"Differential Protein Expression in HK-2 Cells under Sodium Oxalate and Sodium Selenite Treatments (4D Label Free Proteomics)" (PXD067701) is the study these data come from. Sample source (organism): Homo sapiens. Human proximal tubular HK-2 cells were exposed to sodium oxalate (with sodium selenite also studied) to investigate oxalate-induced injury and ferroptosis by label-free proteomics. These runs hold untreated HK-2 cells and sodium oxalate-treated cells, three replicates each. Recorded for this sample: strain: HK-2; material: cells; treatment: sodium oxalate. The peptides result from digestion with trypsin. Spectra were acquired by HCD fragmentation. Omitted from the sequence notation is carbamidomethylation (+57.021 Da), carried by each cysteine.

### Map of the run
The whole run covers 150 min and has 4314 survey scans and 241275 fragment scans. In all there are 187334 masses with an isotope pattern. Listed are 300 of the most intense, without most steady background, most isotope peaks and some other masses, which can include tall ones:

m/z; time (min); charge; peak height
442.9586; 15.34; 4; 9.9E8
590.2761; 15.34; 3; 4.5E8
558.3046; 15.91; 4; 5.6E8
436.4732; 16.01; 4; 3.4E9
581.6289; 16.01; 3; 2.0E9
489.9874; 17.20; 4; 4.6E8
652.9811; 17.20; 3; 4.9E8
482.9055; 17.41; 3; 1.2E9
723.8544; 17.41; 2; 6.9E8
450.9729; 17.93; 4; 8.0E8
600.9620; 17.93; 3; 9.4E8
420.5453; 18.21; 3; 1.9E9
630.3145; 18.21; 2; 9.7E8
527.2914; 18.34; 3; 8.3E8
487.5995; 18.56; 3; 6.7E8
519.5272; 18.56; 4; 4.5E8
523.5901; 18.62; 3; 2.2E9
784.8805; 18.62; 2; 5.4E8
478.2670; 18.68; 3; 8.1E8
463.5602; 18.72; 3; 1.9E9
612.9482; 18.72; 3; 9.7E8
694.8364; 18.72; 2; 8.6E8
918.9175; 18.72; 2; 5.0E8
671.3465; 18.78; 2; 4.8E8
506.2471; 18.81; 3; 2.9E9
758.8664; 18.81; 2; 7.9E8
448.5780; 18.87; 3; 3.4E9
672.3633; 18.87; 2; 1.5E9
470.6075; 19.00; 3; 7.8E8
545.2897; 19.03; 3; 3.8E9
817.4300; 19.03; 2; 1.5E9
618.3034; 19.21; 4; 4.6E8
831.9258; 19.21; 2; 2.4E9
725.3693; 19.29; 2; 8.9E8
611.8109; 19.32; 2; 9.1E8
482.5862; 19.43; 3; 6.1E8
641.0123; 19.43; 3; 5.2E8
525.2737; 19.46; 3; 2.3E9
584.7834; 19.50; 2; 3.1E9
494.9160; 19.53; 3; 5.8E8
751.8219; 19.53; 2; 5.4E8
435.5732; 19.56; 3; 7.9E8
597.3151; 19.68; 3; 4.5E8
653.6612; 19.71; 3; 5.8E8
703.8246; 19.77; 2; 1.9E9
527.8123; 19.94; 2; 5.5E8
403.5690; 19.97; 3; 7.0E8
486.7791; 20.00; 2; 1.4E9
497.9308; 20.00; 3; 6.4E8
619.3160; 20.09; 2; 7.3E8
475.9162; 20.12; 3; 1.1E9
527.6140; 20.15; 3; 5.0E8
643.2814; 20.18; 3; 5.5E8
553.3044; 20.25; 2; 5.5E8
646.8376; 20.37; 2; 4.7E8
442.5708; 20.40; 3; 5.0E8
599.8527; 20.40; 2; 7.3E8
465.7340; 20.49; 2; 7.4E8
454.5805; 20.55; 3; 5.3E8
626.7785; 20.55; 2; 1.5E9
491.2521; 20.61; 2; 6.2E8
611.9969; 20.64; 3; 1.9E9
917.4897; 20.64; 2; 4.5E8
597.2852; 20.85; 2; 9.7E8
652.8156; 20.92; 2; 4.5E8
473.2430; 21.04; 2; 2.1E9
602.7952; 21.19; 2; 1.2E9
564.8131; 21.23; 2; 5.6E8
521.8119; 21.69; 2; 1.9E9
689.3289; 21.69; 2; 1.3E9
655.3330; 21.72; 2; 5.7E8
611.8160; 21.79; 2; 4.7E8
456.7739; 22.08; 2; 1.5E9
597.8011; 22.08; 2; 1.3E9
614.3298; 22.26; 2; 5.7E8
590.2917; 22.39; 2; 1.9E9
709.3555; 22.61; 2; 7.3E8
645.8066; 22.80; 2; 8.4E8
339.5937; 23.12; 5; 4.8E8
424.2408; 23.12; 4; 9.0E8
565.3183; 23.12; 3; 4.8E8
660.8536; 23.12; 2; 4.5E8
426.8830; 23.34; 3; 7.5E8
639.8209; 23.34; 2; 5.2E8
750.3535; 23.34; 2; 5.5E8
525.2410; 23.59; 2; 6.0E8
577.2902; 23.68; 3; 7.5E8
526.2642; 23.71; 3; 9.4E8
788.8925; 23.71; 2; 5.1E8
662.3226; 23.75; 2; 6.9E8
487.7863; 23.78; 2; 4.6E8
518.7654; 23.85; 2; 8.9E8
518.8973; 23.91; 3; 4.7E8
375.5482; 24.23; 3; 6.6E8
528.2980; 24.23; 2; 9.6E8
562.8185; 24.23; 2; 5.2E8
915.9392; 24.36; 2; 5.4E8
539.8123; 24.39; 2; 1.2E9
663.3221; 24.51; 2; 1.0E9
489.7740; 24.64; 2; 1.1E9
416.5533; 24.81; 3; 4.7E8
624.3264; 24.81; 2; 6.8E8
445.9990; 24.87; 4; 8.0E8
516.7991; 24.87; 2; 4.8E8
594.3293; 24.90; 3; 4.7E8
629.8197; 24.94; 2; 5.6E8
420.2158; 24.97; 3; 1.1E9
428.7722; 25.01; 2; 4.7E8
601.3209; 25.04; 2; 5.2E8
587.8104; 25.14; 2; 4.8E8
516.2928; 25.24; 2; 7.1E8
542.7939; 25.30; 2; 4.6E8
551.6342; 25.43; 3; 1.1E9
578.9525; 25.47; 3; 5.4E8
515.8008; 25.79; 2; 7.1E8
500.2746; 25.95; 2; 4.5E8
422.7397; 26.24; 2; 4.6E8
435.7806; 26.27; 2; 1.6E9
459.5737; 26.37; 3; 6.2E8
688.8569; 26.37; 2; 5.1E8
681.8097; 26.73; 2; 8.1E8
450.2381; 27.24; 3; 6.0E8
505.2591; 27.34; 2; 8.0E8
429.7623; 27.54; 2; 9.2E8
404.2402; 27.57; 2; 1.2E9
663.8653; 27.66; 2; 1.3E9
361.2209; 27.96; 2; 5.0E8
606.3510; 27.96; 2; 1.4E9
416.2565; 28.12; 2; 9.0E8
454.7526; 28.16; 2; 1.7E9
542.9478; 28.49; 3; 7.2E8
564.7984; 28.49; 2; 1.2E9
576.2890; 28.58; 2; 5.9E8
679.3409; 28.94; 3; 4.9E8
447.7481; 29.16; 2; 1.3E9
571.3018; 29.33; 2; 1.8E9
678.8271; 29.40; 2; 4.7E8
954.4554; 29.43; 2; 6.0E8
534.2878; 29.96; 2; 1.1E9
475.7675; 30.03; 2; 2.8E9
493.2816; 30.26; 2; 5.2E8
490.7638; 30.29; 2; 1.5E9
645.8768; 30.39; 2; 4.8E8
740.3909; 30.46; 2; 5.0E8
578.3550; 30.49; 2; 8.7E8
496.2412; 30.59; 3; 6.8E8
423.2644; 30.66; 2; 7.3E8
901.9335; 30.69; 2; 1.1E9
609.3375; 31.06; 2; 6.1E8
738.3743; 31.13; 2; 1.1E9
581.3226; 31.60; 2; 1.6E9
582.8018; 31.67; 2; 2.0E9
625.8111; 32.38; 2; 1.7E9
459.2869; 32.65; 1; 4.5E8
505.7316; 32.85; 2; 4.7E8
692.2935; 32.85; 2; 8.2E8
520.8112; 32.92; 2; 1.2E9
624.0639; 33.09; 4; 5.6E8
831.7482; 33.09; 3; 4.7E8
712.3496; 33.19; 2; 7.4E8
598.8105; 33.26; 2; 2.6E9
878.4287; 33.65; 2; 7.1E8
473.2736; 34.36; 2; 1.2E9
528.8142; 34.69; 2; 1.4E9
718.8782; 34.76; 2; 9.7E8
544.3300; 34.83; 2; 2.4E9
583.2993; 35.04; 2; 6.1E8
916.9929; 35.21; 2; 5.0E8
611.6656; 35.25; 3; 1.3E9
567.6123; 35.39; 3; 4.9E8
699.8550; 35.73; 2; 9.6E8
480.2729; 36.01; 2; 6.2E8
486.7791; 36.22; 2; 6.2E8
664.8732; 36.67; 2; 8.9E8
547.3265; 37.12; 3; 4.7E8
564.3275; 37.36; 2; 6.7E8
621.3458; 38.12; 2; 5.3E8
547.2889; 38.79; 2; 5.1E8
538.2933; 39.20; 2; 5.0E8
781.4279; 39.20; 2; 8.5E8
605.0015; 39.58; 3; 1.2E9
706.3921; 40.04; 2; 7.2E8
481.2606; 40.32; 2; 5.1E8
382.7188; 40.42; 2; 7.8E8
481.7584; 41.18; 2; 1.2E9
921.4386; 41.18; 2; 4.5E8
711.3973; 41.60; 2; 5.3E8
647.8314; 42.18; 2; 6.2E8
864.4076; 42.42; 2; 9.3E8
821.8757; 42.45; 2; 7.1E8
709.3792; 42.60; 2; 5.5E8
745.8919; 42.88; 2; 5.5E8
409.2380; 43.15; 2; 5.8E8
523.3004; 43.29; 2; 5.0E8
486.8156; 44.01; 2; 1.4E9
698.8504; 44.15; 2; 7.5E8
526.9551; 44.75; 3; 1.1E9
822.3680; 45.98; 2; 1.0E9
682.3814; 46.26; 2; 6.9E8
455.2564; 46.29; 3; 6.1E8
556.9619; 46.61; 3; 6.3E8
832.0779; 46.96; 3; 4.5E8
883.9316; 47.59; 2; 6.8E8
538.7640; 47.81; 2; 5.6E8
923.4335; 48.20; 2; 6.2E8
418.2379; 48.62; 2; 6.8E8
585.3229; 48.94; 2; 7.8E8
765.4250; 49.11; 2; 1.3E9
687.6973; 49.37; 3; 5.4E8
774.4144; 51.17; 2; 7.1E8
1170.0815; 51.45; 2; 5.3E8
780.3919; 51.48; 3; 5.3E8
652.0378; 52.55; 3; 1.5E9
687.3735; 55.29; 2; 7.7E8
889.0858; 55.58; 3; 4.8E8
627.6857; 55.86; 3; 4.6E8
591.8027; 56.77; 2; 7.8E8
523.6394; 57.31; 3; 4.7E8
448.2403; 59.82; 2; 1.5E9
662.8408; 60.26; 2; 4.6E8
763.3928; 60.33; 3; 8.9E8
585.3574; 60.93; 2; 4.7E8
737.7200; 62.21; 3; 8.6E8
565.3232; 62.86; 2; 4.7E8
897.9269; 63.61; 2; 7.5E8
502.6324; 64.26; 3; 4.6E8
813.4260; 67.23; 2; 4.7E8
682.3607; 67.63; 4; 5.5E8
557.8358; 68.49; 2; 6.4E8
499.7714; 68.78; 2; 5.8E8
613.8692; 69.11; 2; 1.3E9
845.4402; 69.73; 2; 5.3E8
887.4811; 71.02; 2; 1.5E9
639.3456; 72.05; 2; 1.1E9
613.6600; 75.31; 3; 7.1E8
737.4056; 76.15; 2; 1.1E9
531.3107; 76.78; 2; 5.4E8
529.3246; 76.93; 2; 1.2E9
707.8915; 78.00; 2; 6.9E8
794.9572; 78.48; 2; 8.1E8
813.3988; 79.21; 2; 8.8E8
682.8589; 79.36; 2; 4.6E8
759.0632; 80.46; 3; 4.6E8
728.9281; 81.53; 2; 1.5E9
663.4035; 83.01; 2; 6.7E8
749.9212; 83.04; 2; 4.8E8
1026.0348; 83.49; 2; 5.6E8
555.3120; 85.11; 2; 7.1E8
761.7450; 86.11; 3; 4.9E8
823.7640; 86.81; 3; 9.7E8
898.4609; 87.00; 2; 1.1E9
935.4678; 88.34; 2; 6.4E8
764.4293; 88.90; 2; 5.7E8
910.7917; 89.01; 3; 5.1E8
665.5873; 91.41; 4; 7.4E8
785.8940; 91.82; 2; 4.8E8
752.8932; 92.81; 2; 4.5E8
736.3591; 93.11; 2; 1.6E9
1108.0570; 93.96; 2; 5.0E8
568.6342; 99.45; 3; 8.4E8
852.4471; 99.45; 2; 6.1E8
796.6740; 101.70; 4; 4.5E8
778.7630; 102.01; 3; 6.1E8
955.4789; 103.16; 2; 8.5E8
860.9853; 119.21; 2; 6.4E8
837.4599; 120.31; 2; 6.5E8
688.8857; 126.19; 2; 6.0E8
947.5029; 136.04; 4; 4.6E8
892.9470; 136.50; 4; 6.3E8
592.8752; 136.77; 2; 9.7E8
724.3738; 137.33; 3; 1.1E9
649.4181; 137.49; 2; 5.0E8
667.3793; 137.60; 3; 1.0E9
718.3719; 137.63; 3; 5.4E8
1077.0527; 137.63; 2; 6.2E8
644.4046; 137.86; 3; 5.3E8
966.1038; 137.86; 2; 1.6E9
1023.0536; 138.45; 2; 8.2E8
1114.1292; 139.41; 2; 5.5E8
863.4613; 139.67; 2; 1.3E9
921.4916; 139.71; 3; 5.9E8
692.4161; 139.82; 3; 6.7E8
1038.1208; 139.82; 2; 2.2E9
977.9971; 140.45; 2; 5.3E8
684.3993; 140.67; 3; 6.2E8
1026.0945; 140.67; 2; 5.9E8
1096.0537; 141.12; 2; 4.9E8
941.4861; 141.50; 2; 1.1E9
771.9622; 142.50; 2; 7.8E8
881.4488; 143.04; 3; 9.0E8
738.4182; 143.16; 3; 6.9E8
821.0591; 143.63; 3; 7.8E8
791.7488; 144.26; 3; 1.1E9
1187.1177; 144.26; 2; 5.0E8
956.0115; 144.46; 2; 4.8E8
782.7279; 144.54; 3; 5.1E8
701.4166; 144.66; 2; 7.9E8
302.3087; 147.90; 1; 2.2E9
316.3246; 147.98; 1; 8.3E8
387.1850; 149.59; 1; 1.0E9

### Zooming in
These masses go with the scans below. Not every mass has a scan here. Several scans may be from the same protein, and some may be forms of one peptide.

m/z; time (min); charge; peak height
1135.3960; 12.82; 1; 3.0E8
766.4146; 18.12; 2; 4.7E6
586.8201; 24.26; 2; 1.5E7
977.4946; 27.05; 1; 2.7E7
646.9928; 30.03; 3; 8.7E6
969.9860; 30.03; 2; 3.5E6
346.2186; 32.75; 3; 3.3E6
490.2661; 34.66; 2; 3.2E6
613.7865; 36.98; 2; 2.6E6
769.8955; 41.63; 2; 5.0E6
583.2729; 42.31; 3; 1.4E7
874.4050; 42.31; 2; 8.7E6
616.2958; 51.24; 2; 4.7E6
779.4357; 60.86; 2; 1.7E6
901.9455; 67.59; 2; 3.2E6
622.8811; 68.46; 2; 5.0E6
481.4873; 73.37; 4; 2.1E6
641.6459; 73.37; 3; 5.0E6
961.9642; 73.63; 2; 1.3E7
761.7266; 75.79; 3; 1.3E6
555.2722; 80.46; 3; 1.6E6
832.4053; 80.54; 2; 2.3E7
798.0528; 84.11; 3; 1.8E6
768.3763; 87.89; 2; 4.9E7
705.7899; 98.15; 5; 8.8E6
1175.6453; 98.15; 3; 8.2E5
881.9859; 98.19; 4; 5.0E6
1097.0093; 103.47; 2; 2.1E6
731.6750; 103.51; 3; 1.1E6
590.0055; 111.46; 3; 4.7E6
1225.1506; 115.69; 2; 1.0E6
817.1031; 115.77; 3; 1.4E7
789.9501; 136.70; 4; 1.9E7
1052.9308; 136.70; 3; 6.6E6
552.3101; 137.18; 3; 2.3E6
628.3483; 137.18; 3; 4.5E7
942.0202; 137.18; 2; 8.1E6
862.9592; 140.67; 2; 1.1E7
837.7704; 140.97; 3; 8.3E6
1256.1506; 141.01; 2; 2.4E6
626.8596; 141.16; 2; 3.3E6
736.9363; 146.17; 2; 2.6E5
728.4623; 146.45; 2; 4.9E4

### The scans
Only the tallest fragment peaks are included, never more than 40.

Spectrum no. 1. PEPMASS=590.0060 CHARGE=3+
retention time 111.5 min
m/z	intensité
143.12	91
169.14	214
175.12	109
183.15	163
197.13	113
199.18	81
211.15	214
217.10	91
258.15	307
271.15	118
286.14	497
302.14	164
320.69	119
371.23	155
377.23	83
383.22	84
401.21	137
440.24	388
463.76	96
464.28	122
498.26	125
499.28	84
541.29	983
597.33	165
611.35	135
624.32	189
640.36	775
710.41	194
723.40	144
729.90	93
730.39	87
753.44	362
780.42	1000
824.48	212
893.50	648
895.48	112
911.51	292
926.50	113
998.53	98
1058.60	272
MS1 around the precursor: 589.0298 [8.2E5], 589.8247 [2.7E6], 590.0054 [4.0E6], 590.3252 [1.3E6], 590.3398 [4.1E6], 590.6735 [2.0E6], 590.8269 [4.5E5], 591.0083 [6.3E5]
Candidates:
#1 LPVTEAVFSALVTGHAR (0.99)
Ions assigned: 169.14 internal PV-CO, 175.12 y1, 183.15 a2, 197.13 internal PV, 211.15 b2, 258.15 internal VTG, 271.15 y5++, 302.14 internal TEA, 320.69 y6++, 371.23 internal SALV, 377.23 y7++, 383.22 y3, 401.21 internal VTEA, 440.24 y4, 498.26 internal PVTEA, 541.29 y5, 597.33 internal PVTEAV, 611.35 b6, 640.36 y6, 710.41 b7, 729.90 y14++, 753.44 y7, 824.48 y8, 893.50 y9-H2O, 911.51 y9, 926.50 b9-H2O, 1058.60 y10

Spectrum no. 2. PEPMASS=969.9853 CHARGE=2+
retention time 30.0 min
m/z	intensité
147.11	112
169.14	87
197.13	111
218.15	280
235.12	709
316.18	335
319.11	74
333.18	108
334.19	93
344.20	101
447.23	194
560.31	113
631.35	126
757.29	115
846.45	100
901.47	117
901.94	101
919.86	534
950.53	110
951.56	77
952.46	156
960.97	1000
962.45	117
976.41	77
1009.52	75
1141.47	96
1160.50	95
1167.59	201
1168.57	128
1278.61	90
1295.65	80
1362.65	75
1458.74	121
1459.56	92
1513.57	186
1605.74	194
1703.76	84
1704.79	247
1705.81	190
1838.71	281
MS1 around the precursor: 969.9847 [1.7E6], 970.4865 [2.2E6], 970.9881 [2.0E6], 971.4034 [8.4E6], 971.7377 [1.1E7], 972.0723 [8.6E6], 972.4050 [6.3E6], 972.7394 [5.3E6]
Candidates:
#1 HPVFYQGTYSQALNDAK (0.99)
Ions assigned: 147.11 y1, 169.14 internal PV-CO, 197.13 internal PV, 218.15 y2, 235.12 b2, 316.18 b3-H2O, 333.18 y3, 334.19 b3, 344.20 internal PVF, 447.23 y4, 560.31 y5, 631.35 y6, 846.45 y8, 901.47 y16++, 960.97 p-H2O++, 1009.52 y9, 1167.59 y11, 1278.61 y12-NH3, 1295.65 y12, 1362.65 b12-NH3, 1704.79 b15-NH3

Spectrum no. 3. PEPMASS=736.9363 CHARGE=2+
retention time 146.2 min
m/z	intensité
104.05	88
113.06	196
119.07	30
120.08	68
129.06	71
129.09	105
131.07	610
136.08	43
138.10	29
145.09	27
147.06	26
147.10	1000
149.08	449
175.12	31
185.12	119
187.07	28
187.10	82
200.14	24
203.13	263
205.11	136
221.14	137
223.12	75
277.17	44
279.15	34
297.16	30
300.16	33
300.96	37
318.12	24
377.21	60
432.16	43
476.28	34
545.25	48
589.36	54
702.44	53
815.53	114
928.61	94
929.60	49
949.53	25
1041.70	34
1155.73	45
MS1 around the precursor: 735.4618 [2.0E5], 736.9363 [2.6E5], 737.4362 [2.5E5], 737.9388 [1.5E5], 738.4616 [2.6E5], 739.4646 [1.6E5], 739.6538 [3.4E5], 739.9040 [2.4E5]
Candidates:
#1 DAMNLILLLVTEK (0.90)
Ions assigned: 104.05 immonium M, 187.07 b2, 318.12 b3, 377.21 y3, 432.16 b4, 476.28 y4, 589.36 y5, 702.44 y6, 815.53 y7, 928.61 y8, 1041.70 y9, 1155.73 y10

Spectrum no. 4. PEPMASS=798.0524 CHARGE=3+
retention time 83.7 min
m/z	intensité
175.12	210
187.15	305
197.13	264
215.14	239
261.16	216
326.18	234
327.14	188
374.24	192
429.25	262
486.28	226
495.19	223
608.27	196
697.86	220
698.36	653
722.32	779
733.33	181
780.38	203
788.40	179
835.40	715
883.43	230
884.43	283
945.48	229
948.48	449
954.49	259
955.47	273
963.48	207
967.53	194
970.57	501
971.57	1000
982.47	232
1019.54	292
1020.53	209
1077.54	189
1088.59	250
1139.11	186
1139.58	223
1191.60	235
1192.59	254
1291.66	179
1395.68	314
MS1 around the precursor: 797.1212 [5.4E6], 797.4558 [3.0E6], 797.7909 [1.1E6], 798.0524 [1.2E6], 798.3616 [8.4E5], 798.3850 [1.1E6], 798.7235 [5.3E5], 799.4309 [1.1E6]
Candidates:
#1 AKYESDMVTGGYAALINLCCR (0.90)
Ions assigned: 175.12 y1, 495.19 y3, 608.27 y4, 722.32 y5, 835.40 y6, 884.43 b17-NH3++, 948.48 y7, 1019.54 y8

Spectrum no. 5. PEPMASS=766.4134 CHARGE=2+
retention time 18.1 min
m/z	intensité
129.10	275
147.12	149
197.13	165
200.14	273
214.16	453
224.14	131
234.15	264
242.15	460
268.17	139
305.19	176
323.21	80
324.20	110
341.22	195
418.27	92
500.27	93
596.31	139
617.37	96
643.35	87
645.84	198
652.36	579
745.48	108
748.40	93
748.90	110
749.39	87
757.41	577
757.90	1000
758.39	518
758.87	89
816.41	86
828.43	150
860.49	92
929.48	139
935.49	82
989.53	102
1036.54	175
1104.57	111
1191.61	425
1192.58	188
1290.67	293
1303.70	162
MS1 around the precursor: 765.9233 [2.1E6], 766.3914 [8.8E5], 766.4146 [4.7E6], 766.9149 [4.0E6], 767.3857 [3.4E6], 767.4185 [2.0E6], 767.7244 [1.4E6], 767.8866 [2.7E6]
Candidates:
#1 QLVSDEDKAQLASK (0.99)
Ions assigned: 129.10 y1-H2O, 147.12 y1, 200.14 internal KA, 214.16 a2, 224.14 b2-H2O, 234.15 y2, 242.15 b2, 305.19 y3, 323.21 b3-H2O, 324.20 b3-NH3, 341.22 b3, 418.27 y4, 596.31 y11++, 617.37 y6, 645.84 y12++, 745.48 y7, 757.41 p-H2O++, 757.90 p-NH3++, 860.49 y8, 989.53 y9, 1104.57 y10, 1191.61 y11, 1290.67 y12

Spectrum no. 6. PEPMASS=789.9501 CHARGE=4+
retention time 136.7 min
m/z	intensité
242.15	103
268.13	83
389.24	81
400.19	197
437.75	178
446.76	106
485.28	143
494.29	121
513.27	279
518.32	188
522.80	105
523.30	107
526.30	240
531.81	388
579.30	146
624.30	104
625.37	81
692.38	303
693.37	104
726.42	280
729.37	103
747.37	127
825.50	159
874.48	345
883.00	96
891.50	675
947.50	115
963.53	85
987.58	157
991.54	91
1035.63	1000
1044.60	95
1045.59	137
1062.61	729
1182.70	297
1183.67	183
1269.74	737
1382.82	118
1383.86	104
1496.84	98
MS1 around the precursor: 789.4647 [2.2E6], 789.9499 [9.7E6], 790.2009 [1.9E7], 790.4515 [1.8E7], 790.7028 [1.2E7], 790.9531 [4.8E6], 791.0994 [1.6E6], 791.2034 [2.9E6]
Candidates:
#1 QLHEAIVTLGLAEPSTNISFPLVTVHLEK (0.99)
Ions assigned: 242.15 b2, 389.24 y3, 400.19 internal PSTN, 437.75 b8-H2O++, 446.76 b8++, 494.29 b9-H2O++, 513.27 internal PSTNI, 518.32 y9++, 522.80 b10-H2O++, 523.30 b10-NH3++, 526.30 y4, 531.81 b10++, 579.30 b5, 625.37 y5, 692.38 b6, 726.42 y6, 825.50 y7, 874.48 b8-H2O, 883.00 y16-NH3++, 891.50 y16++, 947.50 y17-NH3++, 987.58 b9-H2O, 991.54 y18++, 1035.63 y9, 1044.60 b10-H2O, 1045.59 b10-NH3, 1062.61 b10, 1182.70 y10, 1183.67 y22++, 1269.74 y11, 1382.82 y12

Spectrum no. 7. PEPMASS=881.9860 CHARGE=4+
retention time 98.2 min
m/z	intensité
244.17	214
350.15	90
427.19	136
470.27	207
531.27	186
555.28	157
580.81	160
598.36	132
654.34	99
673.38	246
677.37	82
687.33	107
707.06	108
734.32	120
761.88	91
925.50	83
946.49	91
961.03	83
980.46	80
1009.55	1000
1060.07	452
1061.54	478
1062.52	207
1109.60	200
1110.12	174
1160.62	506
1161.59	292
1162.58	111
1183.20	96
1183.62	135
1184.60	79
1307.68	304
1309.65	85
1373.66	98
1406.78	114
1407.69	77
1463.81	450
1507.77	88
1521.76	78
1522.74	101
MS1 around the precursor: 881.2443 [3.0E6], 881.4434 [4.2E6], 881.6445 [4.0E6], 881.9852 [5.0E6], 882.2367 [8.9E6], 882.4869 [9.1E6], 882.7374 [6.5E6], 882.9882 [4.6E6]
Candidates:
#1 TLLPHDPTADVFVTPAEEKPIEIQWVKPEPK (0.90)
Ions assigned: 244.17 y2, 350.15 internal PHD, 427.19 internal PAEE, 470.27 y4, 531.27 b10++, 555.28 internal PAEEK, 580.81 b11++, 598.36 y5, 654.34 b12++, 673.38 y17+++, 677.37 b6, 707.06 y18+++, 925.50 y15++, 946.49 b9, 961.03 y16++, 1009.55 y17++, 1060.07 y18++, 1061.54 b10, 1109.60 y19++, 1160.62 b11, 1307.68 b12, 1463.81 y12, 1507.77 b14

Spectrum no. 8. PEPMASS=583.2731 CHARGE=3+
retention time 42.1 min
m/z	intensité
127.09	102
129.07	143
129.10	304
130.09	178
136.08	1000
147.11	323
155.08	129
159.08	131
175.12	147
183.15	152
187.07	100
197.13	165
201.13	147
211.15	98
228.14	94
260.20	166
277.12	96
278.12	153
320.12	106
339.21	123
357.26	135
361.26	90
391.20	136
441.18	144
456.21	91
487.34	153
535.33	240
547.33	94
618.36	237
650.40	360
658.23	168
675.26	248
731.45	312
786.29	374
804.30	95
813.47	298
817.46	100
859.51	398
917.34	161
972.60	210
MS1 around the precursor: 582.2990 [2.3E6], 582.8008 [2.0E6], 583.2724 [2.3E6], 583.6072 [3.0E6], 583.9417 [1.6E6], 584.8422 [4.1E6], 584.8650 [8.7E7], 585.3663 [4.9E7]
Candidates:
#1 ECDRDQMYYNLLK (0.90)
Ions assigned: 129.10 y1-H2O, 130.09 y1-NH3, 136.08 immonium Y, 147.11 y1, 260.20 y2, 391.20 internal YNL, 441.18 internal YYN, 487.34 y4, 650.40 y5, 786.29 b6-H2O, 804.30 b6, 813.47 y6, 917.34 b7-H2O

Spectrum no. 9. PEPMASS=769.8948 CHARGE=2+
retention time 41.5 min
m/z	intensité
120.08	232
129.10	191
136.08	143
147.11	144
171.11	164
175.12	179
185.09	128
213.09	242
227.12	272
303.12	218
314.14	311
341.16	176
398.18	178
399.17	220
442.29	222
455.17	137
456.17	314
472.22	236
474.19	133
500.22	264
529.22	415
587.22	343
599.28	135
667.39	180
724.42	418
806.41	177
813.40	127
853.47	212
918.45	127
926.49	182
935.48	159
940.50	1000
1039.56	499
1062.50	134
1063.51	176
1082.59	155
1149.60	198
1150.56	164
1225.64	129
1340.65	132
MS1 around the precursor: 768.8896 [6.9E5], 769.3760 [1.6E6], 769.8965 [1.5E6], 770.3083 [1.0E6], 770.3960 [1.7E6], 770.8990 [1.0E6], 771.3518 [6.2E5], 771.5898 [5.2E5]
Candidates:
#1 TPDWVSEGPQPGLR (0.99)
Ions assigned: 171.11 a2, 175.12 y1, 314.14 b3, 399.17 internal PDW, 442.29 y4, 472.22 a4, 500.22 b4, 599.28 b5, 667.39 y6, 724.42 y7, 853.47 y8, 940.50 y9, 1039.56 y10, 1225.64 y11, 1340.65 y12

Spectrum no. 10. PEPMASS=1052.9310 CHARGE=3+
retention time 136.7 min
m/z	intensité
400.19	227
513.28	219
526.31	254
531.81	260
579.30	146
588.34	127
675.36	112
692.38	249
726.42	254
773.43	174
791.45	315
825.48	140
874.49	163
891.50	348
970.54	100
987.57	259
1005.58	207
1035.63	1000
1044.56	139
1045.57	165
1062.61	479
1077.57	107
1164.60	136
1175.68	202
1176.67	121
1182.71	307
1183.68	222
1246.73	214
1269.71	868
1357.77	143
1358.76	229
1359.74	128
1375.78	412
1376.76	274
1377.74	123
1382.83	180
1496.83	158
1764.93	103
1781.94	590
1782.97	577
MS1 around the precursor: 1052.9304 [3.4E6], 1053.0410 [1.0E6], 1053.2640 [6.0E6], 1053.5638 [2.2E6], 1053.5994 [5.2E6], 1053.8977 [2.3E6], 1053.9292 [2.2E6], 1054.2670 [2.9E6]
Same neutral mass as scan 6, at another charge and at about the same time. Shared peaks include scan 6's y6, y7, y9, y10, y11, y12, y16++ and y22++.
Candidates:
#1 QLHEAIVTLGLAEPSTNISFPLVTVHLEK (0.99)
Ions assigned: 400.19 internal PSTN, 513.28 internal PSTNI, 526.31 y4, 531.81 b10++, 579.30 b5, 588.34 b11++, 675.36 b6-NH3, 692.38 b6, 726.42 y6, 773.43 b7-H2O, 791.45 b7, 825.48 y7, 874.49 b8-H2O, 891.50 y16++, 987.57 b9-H2O, 1005.58 b9, 1035.63 y9, 1045.57 b10-NH3, 1062.61 b10, 1175.68 b11, 1182.71 y10, 1183.68 y22++, 1246.73 b12, 1269.71 y11, 1357.77 b13-H2O, 1358.76 b13-NH3, 1375.78 b13, 1382.83 y12, 1496.83 y13

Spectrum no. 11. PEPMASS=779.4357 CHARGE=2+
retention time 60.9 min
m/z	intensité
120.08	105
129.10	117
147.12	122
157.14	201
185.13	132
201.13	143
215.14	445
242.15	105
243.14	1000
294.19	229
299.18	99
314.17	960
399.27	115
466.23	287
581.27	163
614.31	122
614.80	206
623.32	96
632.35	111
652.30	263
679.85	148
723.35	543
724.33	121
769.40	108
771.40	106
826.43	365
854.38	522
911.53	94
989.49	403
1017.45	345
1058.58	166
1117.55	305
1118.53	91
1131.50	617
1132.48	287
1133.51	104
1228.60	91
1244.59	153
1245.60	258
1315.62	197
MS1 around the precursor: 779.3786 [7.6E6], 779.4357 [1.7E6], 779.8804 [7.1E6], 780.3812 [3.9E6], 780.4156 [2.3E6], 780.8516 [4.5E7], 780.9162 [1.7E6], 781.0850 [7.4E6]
Candidates:
#1 VTEAVFSALVTGHAR (0.30)
#2 anything else (0.70)
Ions assigned: 120.08 immonium F, 201.13 b2, 623.32 y6-NH3, 1058.58 y10

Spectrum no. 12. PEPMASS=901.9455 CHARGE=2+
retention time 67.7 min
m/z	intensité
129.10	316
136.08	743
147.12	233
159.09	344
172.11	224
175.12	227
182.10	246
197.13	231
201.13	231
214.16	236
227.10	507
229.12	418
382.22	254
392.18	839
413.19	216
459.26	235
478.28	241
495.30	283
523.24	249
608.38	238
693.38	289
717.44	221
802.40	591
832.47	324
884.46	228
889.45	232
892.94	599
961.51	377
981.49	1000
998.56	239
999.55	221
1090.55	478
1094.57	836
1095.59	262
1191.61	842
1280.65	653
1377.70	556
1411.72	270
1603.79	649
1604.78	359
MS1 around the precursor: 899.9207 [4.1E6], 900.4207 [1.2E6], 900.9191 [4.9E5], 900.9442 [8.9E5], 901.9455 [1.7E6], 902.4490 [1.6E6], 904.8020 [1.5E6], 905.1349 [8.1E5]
Candidates:
#1 DLYMWLSNSPHGPSAK (0.90)
Ions assigned: 129.10 y1-H2O, 136.08 immonium Y, 147.12 y1, 159.09 immonium W, 201.13 a2, 229.12 b2, 392.18 b3, 459.26 y5, 523.24 b4, 693.38 y7, 892.94 p-H2O++, 981.49 y10, 1094.57 y11, 1280.65 y12, 1411.72 y13

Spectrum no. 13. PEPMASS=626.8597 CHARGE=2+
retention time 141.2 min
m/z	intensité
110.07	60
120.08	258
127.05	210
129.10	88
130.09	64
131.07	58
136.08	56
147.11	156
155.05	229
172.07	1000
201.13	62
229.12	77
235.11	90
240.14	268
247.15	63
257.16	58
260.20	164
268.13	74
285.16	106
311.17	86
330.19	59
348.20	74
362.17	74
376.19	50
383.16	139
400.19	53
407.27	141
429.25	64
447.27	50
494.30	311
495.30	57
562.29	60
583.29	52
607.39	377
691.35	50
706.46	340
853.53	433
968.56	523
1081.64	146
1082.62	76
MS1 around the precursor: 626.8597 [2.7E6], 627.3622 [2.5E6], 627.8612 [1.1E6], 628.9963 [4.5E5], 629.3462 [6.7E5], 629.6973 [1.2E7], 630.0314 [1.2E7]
Candidates:
#1 GNLDFVLSFLK (0.99)
Ions assigned: 120.08 immonium F, 129.10 y1-H2O, 130.09 y1-NH3, 147.11 y1, 155.05 b2-NH3, 172.07 b2, 201.13 internal LS, 229.12 internal LD, 235.11 internal SF, 247.15 internal FV, 257.16 a3, 260.20 y2, 268.13 b3-NH3, 285.16 b3, 330.19 internal LSF-H2O, 348.20 internal LSF, 362.17 internal DFV, 376.19 internal LDF, 383.16 b4-NH3, 400.19 b4, 407.27 y3, 447.27 internal FVLS, 494.30 y4, 607.39 y5, 706.46 y6, 853.53 y7, 968.56 y8, 1081.64 y9

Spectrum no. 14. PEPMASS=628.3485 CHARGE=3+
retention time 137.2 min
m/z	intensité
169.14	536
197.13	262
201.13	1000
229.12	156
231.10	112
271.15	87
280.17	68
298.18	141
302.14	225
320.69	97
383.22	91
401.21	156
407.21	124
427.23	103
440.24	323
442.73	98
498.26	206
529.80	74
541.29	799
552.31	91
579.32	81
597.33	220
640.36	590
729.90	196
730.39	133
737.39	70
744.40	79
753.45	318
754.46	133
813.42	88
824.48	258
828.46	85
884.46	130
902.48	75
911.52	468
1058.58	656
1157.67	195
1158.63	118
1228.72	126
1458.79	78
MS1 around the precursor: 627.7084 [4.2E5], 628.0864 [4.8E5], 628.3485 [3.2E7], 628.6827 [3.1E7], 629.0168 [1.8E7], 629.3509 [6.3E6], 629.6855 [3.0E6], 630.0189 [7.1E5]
Relative to scan 1, the neutral mass is about 115.03 Da heavier. Shared peaks include scan 1's y5++, y6, y6++, y7, y8, y9, y10 and y14++.
Candidates:
#1 DLPVTEAVFSALVTGHAR (0.99)
Ions assigned: 169.14 internal PV-CO, 197.13 internal PV, 201.13 a2, 229.12 b2, 231.10 internal TE, 271.15 y5++, 298.18 a3, 302.14 internal TEA, 320.69 y6++, 383.22 y3, 401.21 internal VTEA, 427.23 internal PVTE, 440.24 y4, 498.26 internal PVTEA, 529.80 y10++, 541.29 y5, 579.32 y11++, 597.33 internal PVTEAV, 640.36 y6, 729.90 y14++, 753.45 y7, 824.48 y8, 911.52 y9, 1058.58 y10, 1157.67 y11, 1458.79 y14

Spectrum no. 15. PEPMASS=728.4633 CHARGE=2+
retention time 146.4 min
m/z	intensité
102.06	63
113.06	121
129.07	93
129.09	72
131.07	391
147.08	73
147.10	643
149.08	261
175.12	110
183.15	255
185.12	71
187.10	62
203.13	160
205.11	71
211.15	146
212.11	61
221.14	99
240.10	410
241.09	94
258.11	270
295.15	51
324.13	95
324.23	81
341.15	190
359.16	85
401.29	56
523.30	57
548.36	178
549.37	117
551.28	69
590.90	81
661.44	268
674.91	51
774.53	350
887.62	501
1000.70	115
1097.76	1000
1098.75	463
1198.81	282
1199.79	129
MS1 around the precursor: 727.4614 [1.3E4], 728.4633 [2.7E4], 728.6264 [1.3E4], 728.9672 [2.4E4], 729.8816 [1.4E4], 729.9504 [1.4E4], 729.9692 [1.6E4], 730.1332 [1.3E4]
Candidates:
#1 EQTPILLLFLLR (0.99)
Ions assigned: 102.06 a1, 175.12 y1, 183.15 internal PI-CO, 211.15 internal PI, 240.10 b2-H2O, 241.09 b2-NH3, 258.11 b2, 341.15 b3-H2O, 359.16 b3, 401.29 y3, 548.36 y4, 549.37 y9++, 551.28 b5-H2O, 590.90 y10-H2O++, 661.44 y5, 774.53 y6, 887.62 y7, 1000.70 y8, 1097.76 y9, 1198.81 y10

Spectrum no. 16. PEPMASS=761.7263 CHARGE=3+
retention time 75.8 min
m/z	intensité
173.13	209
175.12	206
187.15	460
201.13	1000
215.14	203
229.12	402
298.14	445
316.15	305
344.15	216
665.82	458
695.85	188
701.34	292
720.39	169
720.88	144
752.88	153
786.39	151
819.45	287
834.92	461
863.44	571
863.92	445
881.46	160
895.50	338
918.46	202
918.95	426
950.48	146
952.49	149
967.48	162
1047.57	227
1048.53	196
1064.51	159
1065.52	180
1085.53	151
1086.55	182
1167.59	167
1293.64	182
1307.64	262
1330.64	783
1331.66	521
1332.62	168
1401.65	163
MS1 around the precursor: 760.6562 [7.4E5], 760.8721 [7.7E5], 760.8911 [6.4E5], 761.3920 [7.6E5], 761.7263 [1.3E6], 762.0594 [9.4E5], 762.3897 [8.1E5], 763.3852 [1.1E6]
Candidates: none found

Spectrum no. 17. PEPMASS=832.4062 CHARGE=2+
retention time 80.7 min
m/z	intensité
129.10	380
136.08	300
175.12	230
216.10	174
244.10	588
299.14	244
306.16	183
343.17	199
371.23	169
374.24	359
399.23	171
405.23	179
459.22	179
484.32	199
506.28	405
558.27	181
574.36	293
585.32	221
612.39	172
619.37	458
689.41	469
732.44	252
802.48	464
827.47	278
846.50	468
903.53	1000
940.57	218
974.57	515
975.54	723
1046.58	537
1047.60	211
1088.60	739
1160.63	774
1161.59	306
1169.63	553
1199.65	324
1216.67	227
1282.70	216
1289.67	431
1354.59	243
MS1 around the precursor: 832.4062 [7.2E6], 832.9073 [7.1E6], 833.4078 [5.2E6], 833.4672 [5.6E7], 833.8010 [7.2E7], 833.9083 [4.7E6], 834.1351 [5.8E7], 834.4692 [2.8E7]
Candidates:
#1 AGDMENAENILTVMR (0.99)
Ions assigned: 175.12 y1, 216.10 a3, 244.10 b3, 306.16 y2, 405.23 y3, 506.28 y4, 619.37 y5, 732.44 y6, 846.50 y7, 975.54 y8, 1046.58 y9, 1160.63 y10, 1289.67 y11

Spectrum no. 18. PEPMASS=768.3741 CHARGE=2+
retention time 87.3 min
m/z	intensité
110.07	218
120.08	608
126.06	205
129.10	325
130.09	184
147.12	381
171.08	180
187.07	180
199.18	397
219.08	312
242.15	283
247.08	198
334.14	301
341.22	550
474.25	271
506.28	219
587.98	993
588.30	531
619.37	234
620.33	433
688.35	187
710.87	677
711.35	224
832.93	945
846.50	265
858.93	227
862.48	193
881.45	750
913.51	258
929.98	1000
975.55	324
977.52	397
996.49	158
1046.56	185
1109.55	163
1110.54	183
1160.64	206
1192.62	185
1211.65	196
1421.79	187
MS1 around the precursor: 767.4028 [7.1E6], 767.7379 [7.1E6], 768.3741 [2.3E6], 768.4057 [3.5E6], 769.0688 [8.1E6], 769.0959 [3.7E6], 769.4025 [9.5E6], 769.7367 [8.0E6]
Compared with scan 17, this peptide measures about 128.06 Da lighter. Recurring here: scan 17's y4, y5, y7, y8, y9 and y10.
Candidates:
#1 DMENAENILTVMR (0.85)
#2 anything else (0.15)
Ions assigned: 219.08 a2, 247.08 b2, 506.28 y4, 619.37 y5, 710.87 y12++, 846.50 y7, 975.55 y8, 1046.56 y9, 1160.64 y10

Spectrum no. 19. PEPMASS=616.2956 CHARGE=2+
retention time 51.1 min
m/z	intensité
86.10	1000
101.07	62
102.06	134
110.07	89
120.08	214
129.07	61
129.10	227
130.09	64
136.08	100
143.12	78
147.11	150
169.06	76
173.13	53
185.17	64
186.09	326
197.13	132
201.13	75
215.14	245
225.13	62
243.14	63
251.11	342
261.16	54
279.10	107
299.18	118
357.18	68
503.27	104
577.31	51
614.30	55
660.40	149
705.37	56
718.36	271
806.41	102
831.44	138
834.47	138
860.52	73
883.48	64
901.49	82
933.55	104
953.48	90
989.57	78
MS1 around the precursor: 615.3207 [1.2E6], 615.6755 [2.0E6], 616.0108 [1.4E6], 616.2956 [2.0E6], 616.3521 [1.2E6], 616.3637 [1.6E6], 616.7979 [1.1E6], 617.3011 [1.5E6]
Candidates:
#1 DYFTQAMEVK (0.95)
Ions assigned: 101.07 immonium Q, 102.06 immonium E, 120.08 immonium F, 129.10 y1-H2O, 130.09 y1-NH3, 136.08 immonium Y, 147.11 y1, 251.11 a2, 279.10 b2, 577.31 y5, 705.37 y6, 806.41 y7, 953.48 y8

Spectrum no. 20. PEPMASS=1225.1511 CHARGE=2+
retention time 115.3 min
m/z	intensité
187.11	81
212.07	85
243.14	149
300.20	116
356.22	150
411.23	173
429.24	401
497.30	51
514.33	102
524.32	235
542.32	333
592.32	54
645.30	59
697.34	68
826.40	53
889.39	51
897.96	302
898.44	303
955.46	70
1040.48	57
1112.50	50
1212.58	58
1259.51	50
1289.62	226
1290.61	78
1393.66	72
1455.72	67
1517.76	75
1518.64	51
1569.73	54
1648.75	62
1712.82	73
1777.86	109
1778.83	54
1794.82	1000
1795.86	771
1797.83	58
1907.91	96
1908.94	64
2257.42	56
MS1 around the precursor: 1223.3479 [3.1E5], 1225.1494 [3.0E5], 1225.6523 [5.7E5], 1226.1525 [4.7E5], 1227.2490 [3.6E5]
Candidates:
#1 SVLELIPELNEKEEAYNSLMK (0.90)
Ions assigned: 187.11 b2, 243.14 internal LE, 300.20 b3, 356.22 internal LEL, 411.23 b4-H2O, 429.24 b4, 514.33 a5, 524.32 b5-H2O, 542.32 b5, 592.32 y5, 826.40 y7, 955.46 y8, 1212.58 y10, 1455.72 y12, 1777.86 y15-NH3, 1794.82 y15, 1907.91 y16

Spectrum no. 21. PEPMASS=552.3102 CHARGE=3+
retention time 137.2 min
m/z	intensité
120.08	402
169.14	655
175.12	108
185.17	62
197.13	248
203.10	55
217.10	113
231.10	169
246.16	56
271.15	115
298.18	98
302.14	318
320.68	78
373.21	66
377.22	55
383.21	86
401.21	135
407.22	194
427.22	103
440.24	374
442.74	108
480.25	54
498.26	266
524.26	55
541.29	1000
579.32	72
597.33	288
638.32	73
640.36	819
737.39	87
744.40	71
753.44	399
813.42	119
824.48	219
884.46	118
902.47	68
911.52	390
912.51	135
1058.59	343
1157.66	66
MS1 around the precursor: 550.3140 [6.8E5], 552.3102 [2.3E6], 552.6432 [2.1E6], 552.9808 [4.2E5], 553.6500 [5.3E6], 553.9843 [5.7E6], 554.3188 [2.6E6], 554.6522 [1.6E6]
Relative to scan 1, the neutral mass is about 113.09 Da lighter. Recurring here: that scan's y5++, y6, y6++, y7, y7++, y8, y9 and y10. Moved by the same mass: scan 1's b6 to 498.26 (b5 here), b7 to 597.33 (b6 here).
Candidates:
#1 PVTEAVFSALVTGHAR (0.99)
Ions assigned: 120.08 immonium F, 169.14 a2, 175.12 y1, 197.13 b2, 231.10 internal TE, 246.16 y2, 271.15 y5++, 298.18 b3, 302.14 internal TEA, 320.68 y6++, 377.22 y7++, 383.21 y3, 401.21 internal VTEA, 427.22 b4, 440.24 y4, 480.25 b5-H2O, 498.26 b5, 524.26 y5-NH3, 541.29 y5, 597.33 b6, 640.36 y6, 744.40 b7, 753.44 y7, 813.42 b8-H2O, 824.48 y8, 884.46 b9-H2O, 902.47 b9, 911.52 y9, 1058.59 y10, 1157.66 y11

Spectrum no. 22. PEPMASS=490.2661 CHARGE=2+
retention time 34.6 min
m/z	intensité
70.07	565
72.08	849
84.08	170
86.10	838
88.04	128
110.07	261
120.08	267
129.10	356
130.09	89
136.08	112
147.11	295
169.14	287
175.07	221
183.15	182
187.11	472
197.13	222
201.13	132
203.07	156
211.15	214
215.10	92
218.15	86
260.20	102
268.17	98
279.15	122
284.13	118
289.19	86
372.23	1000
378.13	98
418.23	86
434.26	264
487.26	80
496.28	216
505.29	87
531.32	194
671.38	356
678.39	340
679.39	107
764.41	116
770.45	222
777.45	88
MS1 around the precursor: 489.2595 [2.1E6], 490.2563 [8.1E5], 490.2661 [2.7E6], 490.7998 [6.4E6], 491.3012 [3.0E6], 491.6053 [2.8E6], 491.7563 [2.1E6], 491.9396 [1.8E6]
Candidates:
#1 DSVFLEAAK (0.99)
Ions assigned: 72.08 immonium V, 84.08 immonium K-NH3, 86.10 immonium L/I, 88.04 a1, 120.08 immonium F, 129.10 y1-H2O, 130.09 y1-NH3, 147.11 y1, 175.07 a2, 201.13 y2-NH3, 203.07 b2, 218.15 y2, 284.13 b3-H2O, 289.19 y3, 418.23 y4, 531.32 y5, 678.39 y6, 777.45 y7

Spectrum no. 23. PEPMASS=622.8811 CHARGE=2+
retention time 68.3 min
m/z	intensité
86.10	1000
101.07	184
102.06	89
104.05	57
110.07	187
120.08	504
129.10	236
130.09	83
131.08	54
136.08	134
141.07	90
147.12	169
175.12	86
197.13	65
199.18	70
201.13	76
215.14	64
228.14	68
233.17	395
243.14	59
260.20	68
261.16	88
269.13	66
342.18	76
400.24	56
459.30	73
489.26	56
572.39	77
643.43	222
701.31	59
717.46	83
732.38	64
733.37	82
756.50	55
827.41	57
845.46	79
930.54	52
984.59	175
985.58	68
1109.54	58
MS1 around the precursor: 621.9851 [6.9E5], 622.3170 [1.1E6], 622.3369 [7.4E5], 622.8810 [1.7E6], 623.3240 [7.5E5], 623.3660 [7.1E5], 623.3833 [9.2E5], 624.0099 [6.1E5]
Candidates:
#1 FINNIALAQIK (0.99)
Ions assigned: 86.10 immonium L/I, 101.07 immonium Q, 120.08 immonium F, 129.10 y1-H2O, 130.09 y1-NH3, 147.12 y1, 228.14 internal IN, 233.17 a2, 260.20 y2, 261.16 b2, 342.18 internal INN, 459.30 y4, 489.26 b4, 572.39 y5, 643.43 y6, 756.50 y7, 984.59 y9

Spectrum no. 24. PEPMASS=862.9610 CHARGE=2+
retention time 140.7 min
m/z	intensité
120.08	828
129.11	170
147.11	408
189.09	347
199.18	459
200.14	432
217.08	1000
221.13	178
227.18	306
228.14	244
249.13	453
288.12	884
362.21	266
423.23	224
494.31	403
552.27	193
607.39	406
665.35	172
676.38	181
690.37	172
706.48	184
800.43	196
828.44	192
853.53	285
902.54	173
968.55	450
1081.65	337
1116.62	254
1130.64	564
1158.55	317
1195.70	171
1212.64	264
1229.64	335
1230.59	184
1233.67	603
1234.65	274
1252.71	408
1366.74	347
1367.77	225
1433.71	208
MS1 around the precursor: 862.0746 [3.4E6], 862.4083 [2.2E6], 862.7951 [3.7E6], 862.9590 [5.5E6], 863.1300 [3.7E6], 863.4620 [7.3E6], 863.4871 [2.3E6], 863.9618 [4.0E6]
Against scan 13, this peptide measures about 472.20 Da heavier. The peaks in common include that scan's y4, y5, y7, y8 and y9.
Candidates:
#1 SEAANGNLDFVLSFLK (0.99)
Ions assigned: 120.08 immonium F, 129.11 y1-H2O, 189.09 a2, 200.14 internal NL-CO, 217.08 b2, 228.14 internal NL, 288.12 b3, 494.31 y4, 607.39 y5, 853.53 y7, 968.55 y8, 1081.65 y9, 1195.70 y10, 1252.71 y11, 1366.74 y12

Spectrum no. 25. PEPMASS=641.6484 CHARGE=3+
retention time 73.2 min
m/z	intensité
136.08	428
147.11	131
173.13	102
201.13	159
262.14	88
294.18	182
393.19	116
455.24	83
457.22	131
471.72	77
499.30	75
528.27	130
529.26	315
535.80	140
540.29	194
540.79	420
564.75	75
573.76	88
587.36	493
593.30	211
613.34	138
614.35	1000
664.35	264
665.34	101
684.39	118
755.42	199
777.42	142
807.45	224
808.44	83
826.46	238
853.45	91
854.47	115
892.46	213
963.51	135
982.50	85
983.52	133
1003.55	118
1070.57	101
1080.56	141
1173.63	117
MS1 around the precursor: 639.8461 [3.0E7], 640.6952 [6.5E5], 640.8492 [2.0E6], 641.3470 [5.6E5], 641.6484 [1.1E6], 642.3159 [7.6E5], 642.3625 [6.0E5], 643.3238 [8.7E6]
Candidates:
#1 EKEHYCLADLASLMDK (0.90)
Ions assigned: 136.08 immonium Y, 147.11 y1, 262.14 y2, 393.19 y3, 471.72 b7-H2O++, 564.75 b9-H2O++, 573.76 b9++, 593.30 y5, 664.35 y6, 777.42 y7, 892.46 y8, 963.51 y9

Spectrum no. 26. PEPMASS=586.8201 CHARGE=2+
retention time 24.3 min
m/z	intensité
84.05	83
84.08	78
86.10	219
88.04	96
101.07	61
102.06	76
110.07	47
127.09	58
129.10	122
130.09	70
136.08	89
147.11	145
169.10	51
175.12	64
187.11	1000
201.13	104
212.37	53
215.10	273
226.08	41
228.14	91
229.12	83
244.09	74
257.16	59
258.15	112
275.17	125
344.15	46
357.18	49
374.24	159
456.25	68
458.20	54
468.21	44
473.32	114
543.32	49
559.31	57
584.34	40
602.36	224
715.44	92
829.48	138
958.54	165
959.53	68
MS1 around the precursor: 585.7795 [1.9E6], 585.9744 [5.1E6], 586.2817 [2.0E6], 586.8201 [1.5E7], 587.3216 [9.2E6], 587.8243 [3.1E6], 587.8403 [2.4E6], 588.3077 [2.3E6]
Candidates:
#1 DVENIEVVQK (0.99)
Ions assigned: 84.05 immonium E-H2O, 84.08 immonium K-NH3, 86.10 immonium L/I, 88.04 a1, 101.07 immonium Q, 102.06 immonium E, 129.10 y1-H2O, 130.09 y1-NH3, 147.11 y1, 187.11 a2, 201.13 internal VE-CO, 215.10 b2, 226.08 internal EN-H2O, 228.14 internal NI, 229.12 internal VE, 244.09 internal EN, 257.16 y2-H2O, 258.15 y2-NH3, 275.17 y2, 344.15 b3, 357.18 internal ENI, 374.24 y3, 456.25 internal VENI, 458.20 b4, 473.32 y4, 584.34 y5-H2O, 602.36 y5, 715.44 y6, 829.48 y7, 958.54 y8

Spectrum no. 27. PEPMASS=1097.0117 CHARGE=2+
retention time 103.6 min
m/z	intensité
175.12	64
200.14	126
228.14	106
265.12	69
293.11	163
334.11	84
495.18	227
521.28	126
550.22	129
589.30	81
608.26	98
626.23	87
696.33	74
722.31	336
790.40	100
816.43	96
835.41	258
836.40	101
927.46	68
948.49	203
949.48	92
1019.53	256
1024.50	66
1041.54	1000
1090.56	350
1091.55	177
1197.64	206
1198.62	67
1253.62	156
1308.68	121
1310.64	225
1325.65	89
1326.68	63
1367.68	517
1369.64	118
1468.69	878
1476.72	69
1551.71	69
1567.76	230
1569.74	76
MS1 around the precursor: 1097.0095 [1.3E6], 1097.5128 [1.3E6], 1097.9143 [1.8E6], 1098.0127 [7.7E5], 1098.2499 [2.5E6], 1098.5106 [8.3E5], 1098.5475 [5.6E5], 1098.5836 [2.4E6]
Against scan 4, this peptide measures about 199.13 Da lighter. The peaks in common include scan 4's y1, y4, y5, y6, y7 and y8.
Candidates:
#1 YESDMVTGGYAALINLCCR (0.99)
Ions assigned: 175.12 y1, 265.12 a2, 293.11 b2, 334.11 internal SDM, 495.18 b4, 608.26 y4, 722.31 y5, 835.41 y6, 948.49 y7, 1019.53 y8, 1090.56 y9, 1253.62 y10, 1310.64 y11, 1367.68 y12, 1468.69 y13, 1567.76 y14
Likely also present: NLTQQLQTTCHTLLSNIQGVPQNIQDQAK, charge 3, m/z 1097.91; its peaks: 228.14 b2, 589.30 y5, 816.43 y7, 1041.54 y9, 1197.64 y11

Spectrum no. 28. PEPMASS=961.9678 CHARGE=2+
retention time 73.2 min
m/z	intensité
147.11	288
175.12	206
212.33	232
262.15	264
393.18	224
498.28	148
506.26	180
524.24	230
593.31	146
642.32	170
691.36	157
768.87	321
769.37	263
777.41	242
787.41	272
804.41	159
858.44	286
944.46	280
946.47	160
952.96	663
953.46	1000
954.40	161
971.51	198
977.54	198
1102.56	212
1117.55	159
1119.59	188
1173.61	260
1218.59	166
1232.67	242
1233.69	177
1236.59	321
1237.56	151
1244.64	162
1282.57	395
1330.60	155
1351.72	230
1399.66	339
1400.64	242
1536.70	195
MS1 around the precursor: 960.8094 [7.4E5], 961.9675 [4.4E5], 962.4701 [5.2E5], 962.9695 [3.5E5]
The same neutral mass as scan 25, in a different charge state and at about the same time. Shared peaks include that scan's y1, y3 and y7.
Candidates:
#1 EKEHYCLADLASLMDK (0.99)
Ions assigned: 147.11 y1, 393.18 y3, 506.26 y4, 524.24 b4, 768.87 y13++, 777.41 y7, 946.47 y9-NH3, 952.96 p-H2O++, 953.46 p-H2O++ isotope, 1218.59 y11-H2O, 1236.59 y11, 1330.60 b11, 1399.66 y12, 1400.64 b12-NH3, 1536.70 y13
Likely also present: DESSPYAAMLAAQDVAQR, charge 2, m/z 961.96; its peaks: 858.44 y8, 1102.56 y10, 1173.61 y11, 1244.64 y12

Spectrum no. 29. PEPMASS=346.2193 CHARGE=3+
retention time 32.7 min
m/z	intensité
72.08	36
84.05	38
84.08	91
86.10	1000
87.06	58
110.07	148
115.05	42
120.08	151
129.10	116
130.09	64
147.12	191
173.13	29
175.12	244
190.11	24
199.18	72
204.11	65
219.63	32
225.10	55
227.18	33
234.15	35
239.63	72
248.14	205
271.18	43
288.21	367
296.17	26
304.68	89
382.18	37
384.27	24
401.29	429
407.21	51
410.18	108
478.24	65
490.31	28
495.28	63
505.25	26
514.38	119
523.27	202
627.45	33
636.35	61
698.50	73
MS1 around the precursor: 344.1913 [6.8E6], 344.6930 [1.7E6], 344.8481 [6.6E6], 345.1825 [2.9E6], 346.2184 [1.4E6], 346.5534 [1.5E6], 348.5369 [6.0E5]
Candidates:
#1 GGSHALLLLR (0.99)
Ions assigned: 86.10 immonium L/I, 87.06 a2, 110.07 immonium H, 115.05 b2, 175.12 y1, 199.18 internal LL-CO, 225.10 internal SH, 227.18 internal LL, 271.18 y2-NH3, 288.21 y2, 384.27 y3-NH3, 401.29 y3, 410.18 b5, 490.31 y9++, 505.25 b6-H2O, 514.38 y4, 523.27 b6, 636.35 b7, 698.50 y6

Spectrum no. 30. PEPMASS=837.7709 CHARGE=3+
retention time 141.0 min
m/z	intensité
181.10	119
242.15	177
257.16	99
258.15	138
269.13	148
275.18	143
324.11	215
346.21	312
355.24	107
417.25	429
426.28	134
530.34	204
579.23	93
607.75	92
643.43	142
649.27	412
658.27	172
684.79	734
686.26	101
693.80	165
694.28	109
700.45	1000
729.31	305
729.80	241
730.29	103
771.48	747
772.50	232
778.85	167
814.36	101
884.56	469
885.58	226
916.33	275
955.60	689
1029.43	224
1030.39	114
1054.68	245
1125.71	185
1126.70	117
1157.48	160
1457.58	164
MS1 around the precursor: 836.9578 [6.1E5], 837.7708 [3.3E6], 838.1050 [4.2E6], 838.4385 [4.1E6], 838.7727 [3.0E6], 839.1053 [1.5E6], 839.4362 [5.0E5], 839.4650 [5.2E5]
Candidates:
#1 YCTFNDDIQGTAAVALAGLLAAQK (0.99)
Ions assigned: 242.15 internal IQ, 257.16 y2-H2O, 258.15 y2-NH3, 275.18 y2, 324.11 b2, 346.21 y3, 355.24 internal AVAL, 417.25 y4, 530.34 y5, 700.45 y7, 771.48 y8, 884.56 y9, 916.33 b7, 955.60 y10, 1054.68 y11, 1125.71 y12

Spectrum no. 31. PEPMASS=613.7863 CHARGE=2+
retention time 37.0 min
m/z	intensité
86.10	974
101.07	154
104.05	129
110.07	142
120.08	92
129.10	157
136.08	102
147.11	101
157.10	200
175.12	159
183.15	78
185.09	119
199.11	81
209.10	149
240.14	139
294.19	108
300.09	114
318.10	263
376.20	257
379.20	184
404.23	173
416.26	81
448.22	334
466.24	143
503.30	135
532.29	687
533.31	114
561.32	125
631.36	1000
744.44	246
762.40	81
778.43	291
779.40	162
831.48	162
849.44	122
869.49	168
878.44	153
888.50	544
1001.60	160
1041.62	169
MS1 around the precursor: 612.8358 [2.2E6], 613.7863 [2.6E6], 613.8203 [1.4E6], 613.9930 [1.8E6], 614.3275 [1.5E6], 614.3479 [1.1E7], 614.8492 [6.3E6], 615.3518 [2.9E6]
Candidates:
#1 DSDMFSQAGLR (0.99)
Ions assigned: 86.10 immonium L/I, 101.07 immonium Q, 104.05 immonium M, 120.08 immonium F, 175.12 y1, 300.09 b3-H2O, 318.10 b3, 416.26 y4, 631.36 y6, 778.43 y7

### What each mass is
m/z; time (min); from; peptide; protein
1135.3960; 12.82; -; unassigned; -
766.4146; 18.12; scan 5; QLVSDEDKAQLASK; MRPL3
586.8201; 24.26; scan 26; DVENIEVVQK; LRPPRC
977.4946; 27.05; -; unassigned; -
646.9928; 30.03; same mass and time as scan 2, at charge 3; HPVFYQGTYSQALNDAK; FAF2
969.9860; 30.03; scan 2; HPVFYQGTYSQALNDAK; FAF2
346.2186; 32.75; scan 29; GGSHALLLLR; LRPPRC
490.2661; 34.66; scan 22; DSVFLEAAK; ME2
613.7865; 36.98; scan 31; DSDMFSQAGLR; LRPPRC
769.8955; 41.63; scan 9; TPDWVSEGPQPGLR; MISP
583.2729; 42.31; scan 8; ECDRDQMYYNLLK; LRPPRC
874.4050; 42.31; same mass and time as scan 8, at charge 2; ECDRDQMYYNLLK; LRPPRC
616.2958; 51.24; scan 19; DYFTQAMEVK; LRPPRC
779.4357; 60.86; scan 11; VTEAVFSALVTGHAR (only a guess); LRPPRC, if the peptide is right
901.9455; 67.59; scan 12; DLYMWLSNSPHGPSAK; BRIX1
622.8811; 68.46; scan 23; FINNIALAQIK; LRPPRC
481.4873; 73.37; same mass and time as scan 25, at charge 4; EKEHYCLADLASLMDK; MRPS27
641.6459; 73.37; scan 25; EKEHYCLADLASLMDK; MRPS27
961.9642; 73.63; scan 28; EKEHYCLADLASLMDK; MRPS27
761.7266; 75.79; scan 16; unassigned; -
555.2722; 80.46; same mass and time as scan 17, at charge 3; AGDMENAENILTVMR; LRPPRC
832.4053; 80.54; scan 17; AGDMENAENILTVMR; LRPPRC
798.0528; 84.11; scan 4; AKYESDMVTGGYAALINLCCR; LRPPRC
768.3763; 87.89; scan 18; DMENAENILTVMR; LRPPRC
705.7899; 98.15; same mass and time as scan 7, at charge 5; TLLPHDPTADVFVTPAEEKPIEIQWVKPEPK; BRIX1
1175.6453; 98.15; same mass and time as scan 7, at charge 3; TLLPHDPTADVFVTPAEEKPIEIQWVKPEPK; BRIX1
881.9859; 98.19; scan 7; TLLPHDPTADVFVTPAEEKPIEIQWVKPEPK; BRIX1
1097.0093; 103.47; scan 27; YESDMVTGGYAALINLCCR; LRPPRC
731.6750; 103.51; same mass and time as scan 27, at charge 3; YESDMVTGGYAALINLCCR; LRPPRC
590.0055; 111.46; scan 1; LPVTEAVFSALVTGHAR; LRPPRC
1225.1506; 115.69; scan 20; SVLELIPELNEKEEAYNSLMK; LRPPRC
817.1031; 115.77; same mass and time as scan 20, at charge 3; SVLELIPELNEKEEAYNSLMK; LRPPRC
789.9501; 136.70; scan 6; QLHEAIVTLGLAEPSTNISFPLVTVHLEK; LRPPRC
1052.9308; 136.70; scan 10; QLHEAIVTLGLAEPSTNISFPLVTVHLEK; LRPPRC
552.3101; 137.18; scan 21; PVTEAVFSALVTGHAR; LRPPRC
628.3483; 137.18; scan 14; DLPVTEAVFSALVTGHAR; LRPPRC
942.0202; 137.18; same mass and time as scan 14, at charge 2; DLPVTEAVFSALVTGHAR; LRPPRC
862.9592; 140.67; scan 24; SEAANGNLDFVLSFLK; LRPPRC
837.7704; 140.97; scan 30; YCTFNDDIQGTAAVALAGLLAAQK; ME2
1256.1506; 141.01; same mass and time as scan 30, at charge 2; YCTFNDDIQGTAAVALAGLLAAQK; ME2
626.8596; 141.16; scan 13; GNLDFVLSFLK; LRPPRC
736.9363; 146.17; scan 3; DAMNLILLLVTEK; LRPPRC
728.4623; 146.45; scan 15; EQTPILLLFLLR; LRPPRC

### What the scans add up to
- Scans 1, 3, 4, 6, 8, 10, 13, 14, 15, 17, 18, 19, 20, 21, 23, 24, 26, 27, 29 and 31: 19 peptides of Leucine-rich PPR motif-containing protein, mitochondrial (LRPPRC, P42704). These scans cover residues 119-128, 227-259, 337-349, 503-529, 703-723, 807-835, 951-963, 1081-1090, 1154-1163, 1179-1189, 1282-1293 and 1306-1326 of its 1394 residues. Scan 11 may belong here too.
- Scans 7 and 12: 2 peptides of Ribosome biogenesis protein BRX1 homolog (BRIX1, Q8TDN6). These scans cover residues 125-140 and 296-326 of its 353 residues.
- Scans 22 and 30: 2 peptides of NAD-dependent malic enzyme, mitochondrial (ME2, P23368). These scans cover residues 273-296 and 488-496 of its 584 residues.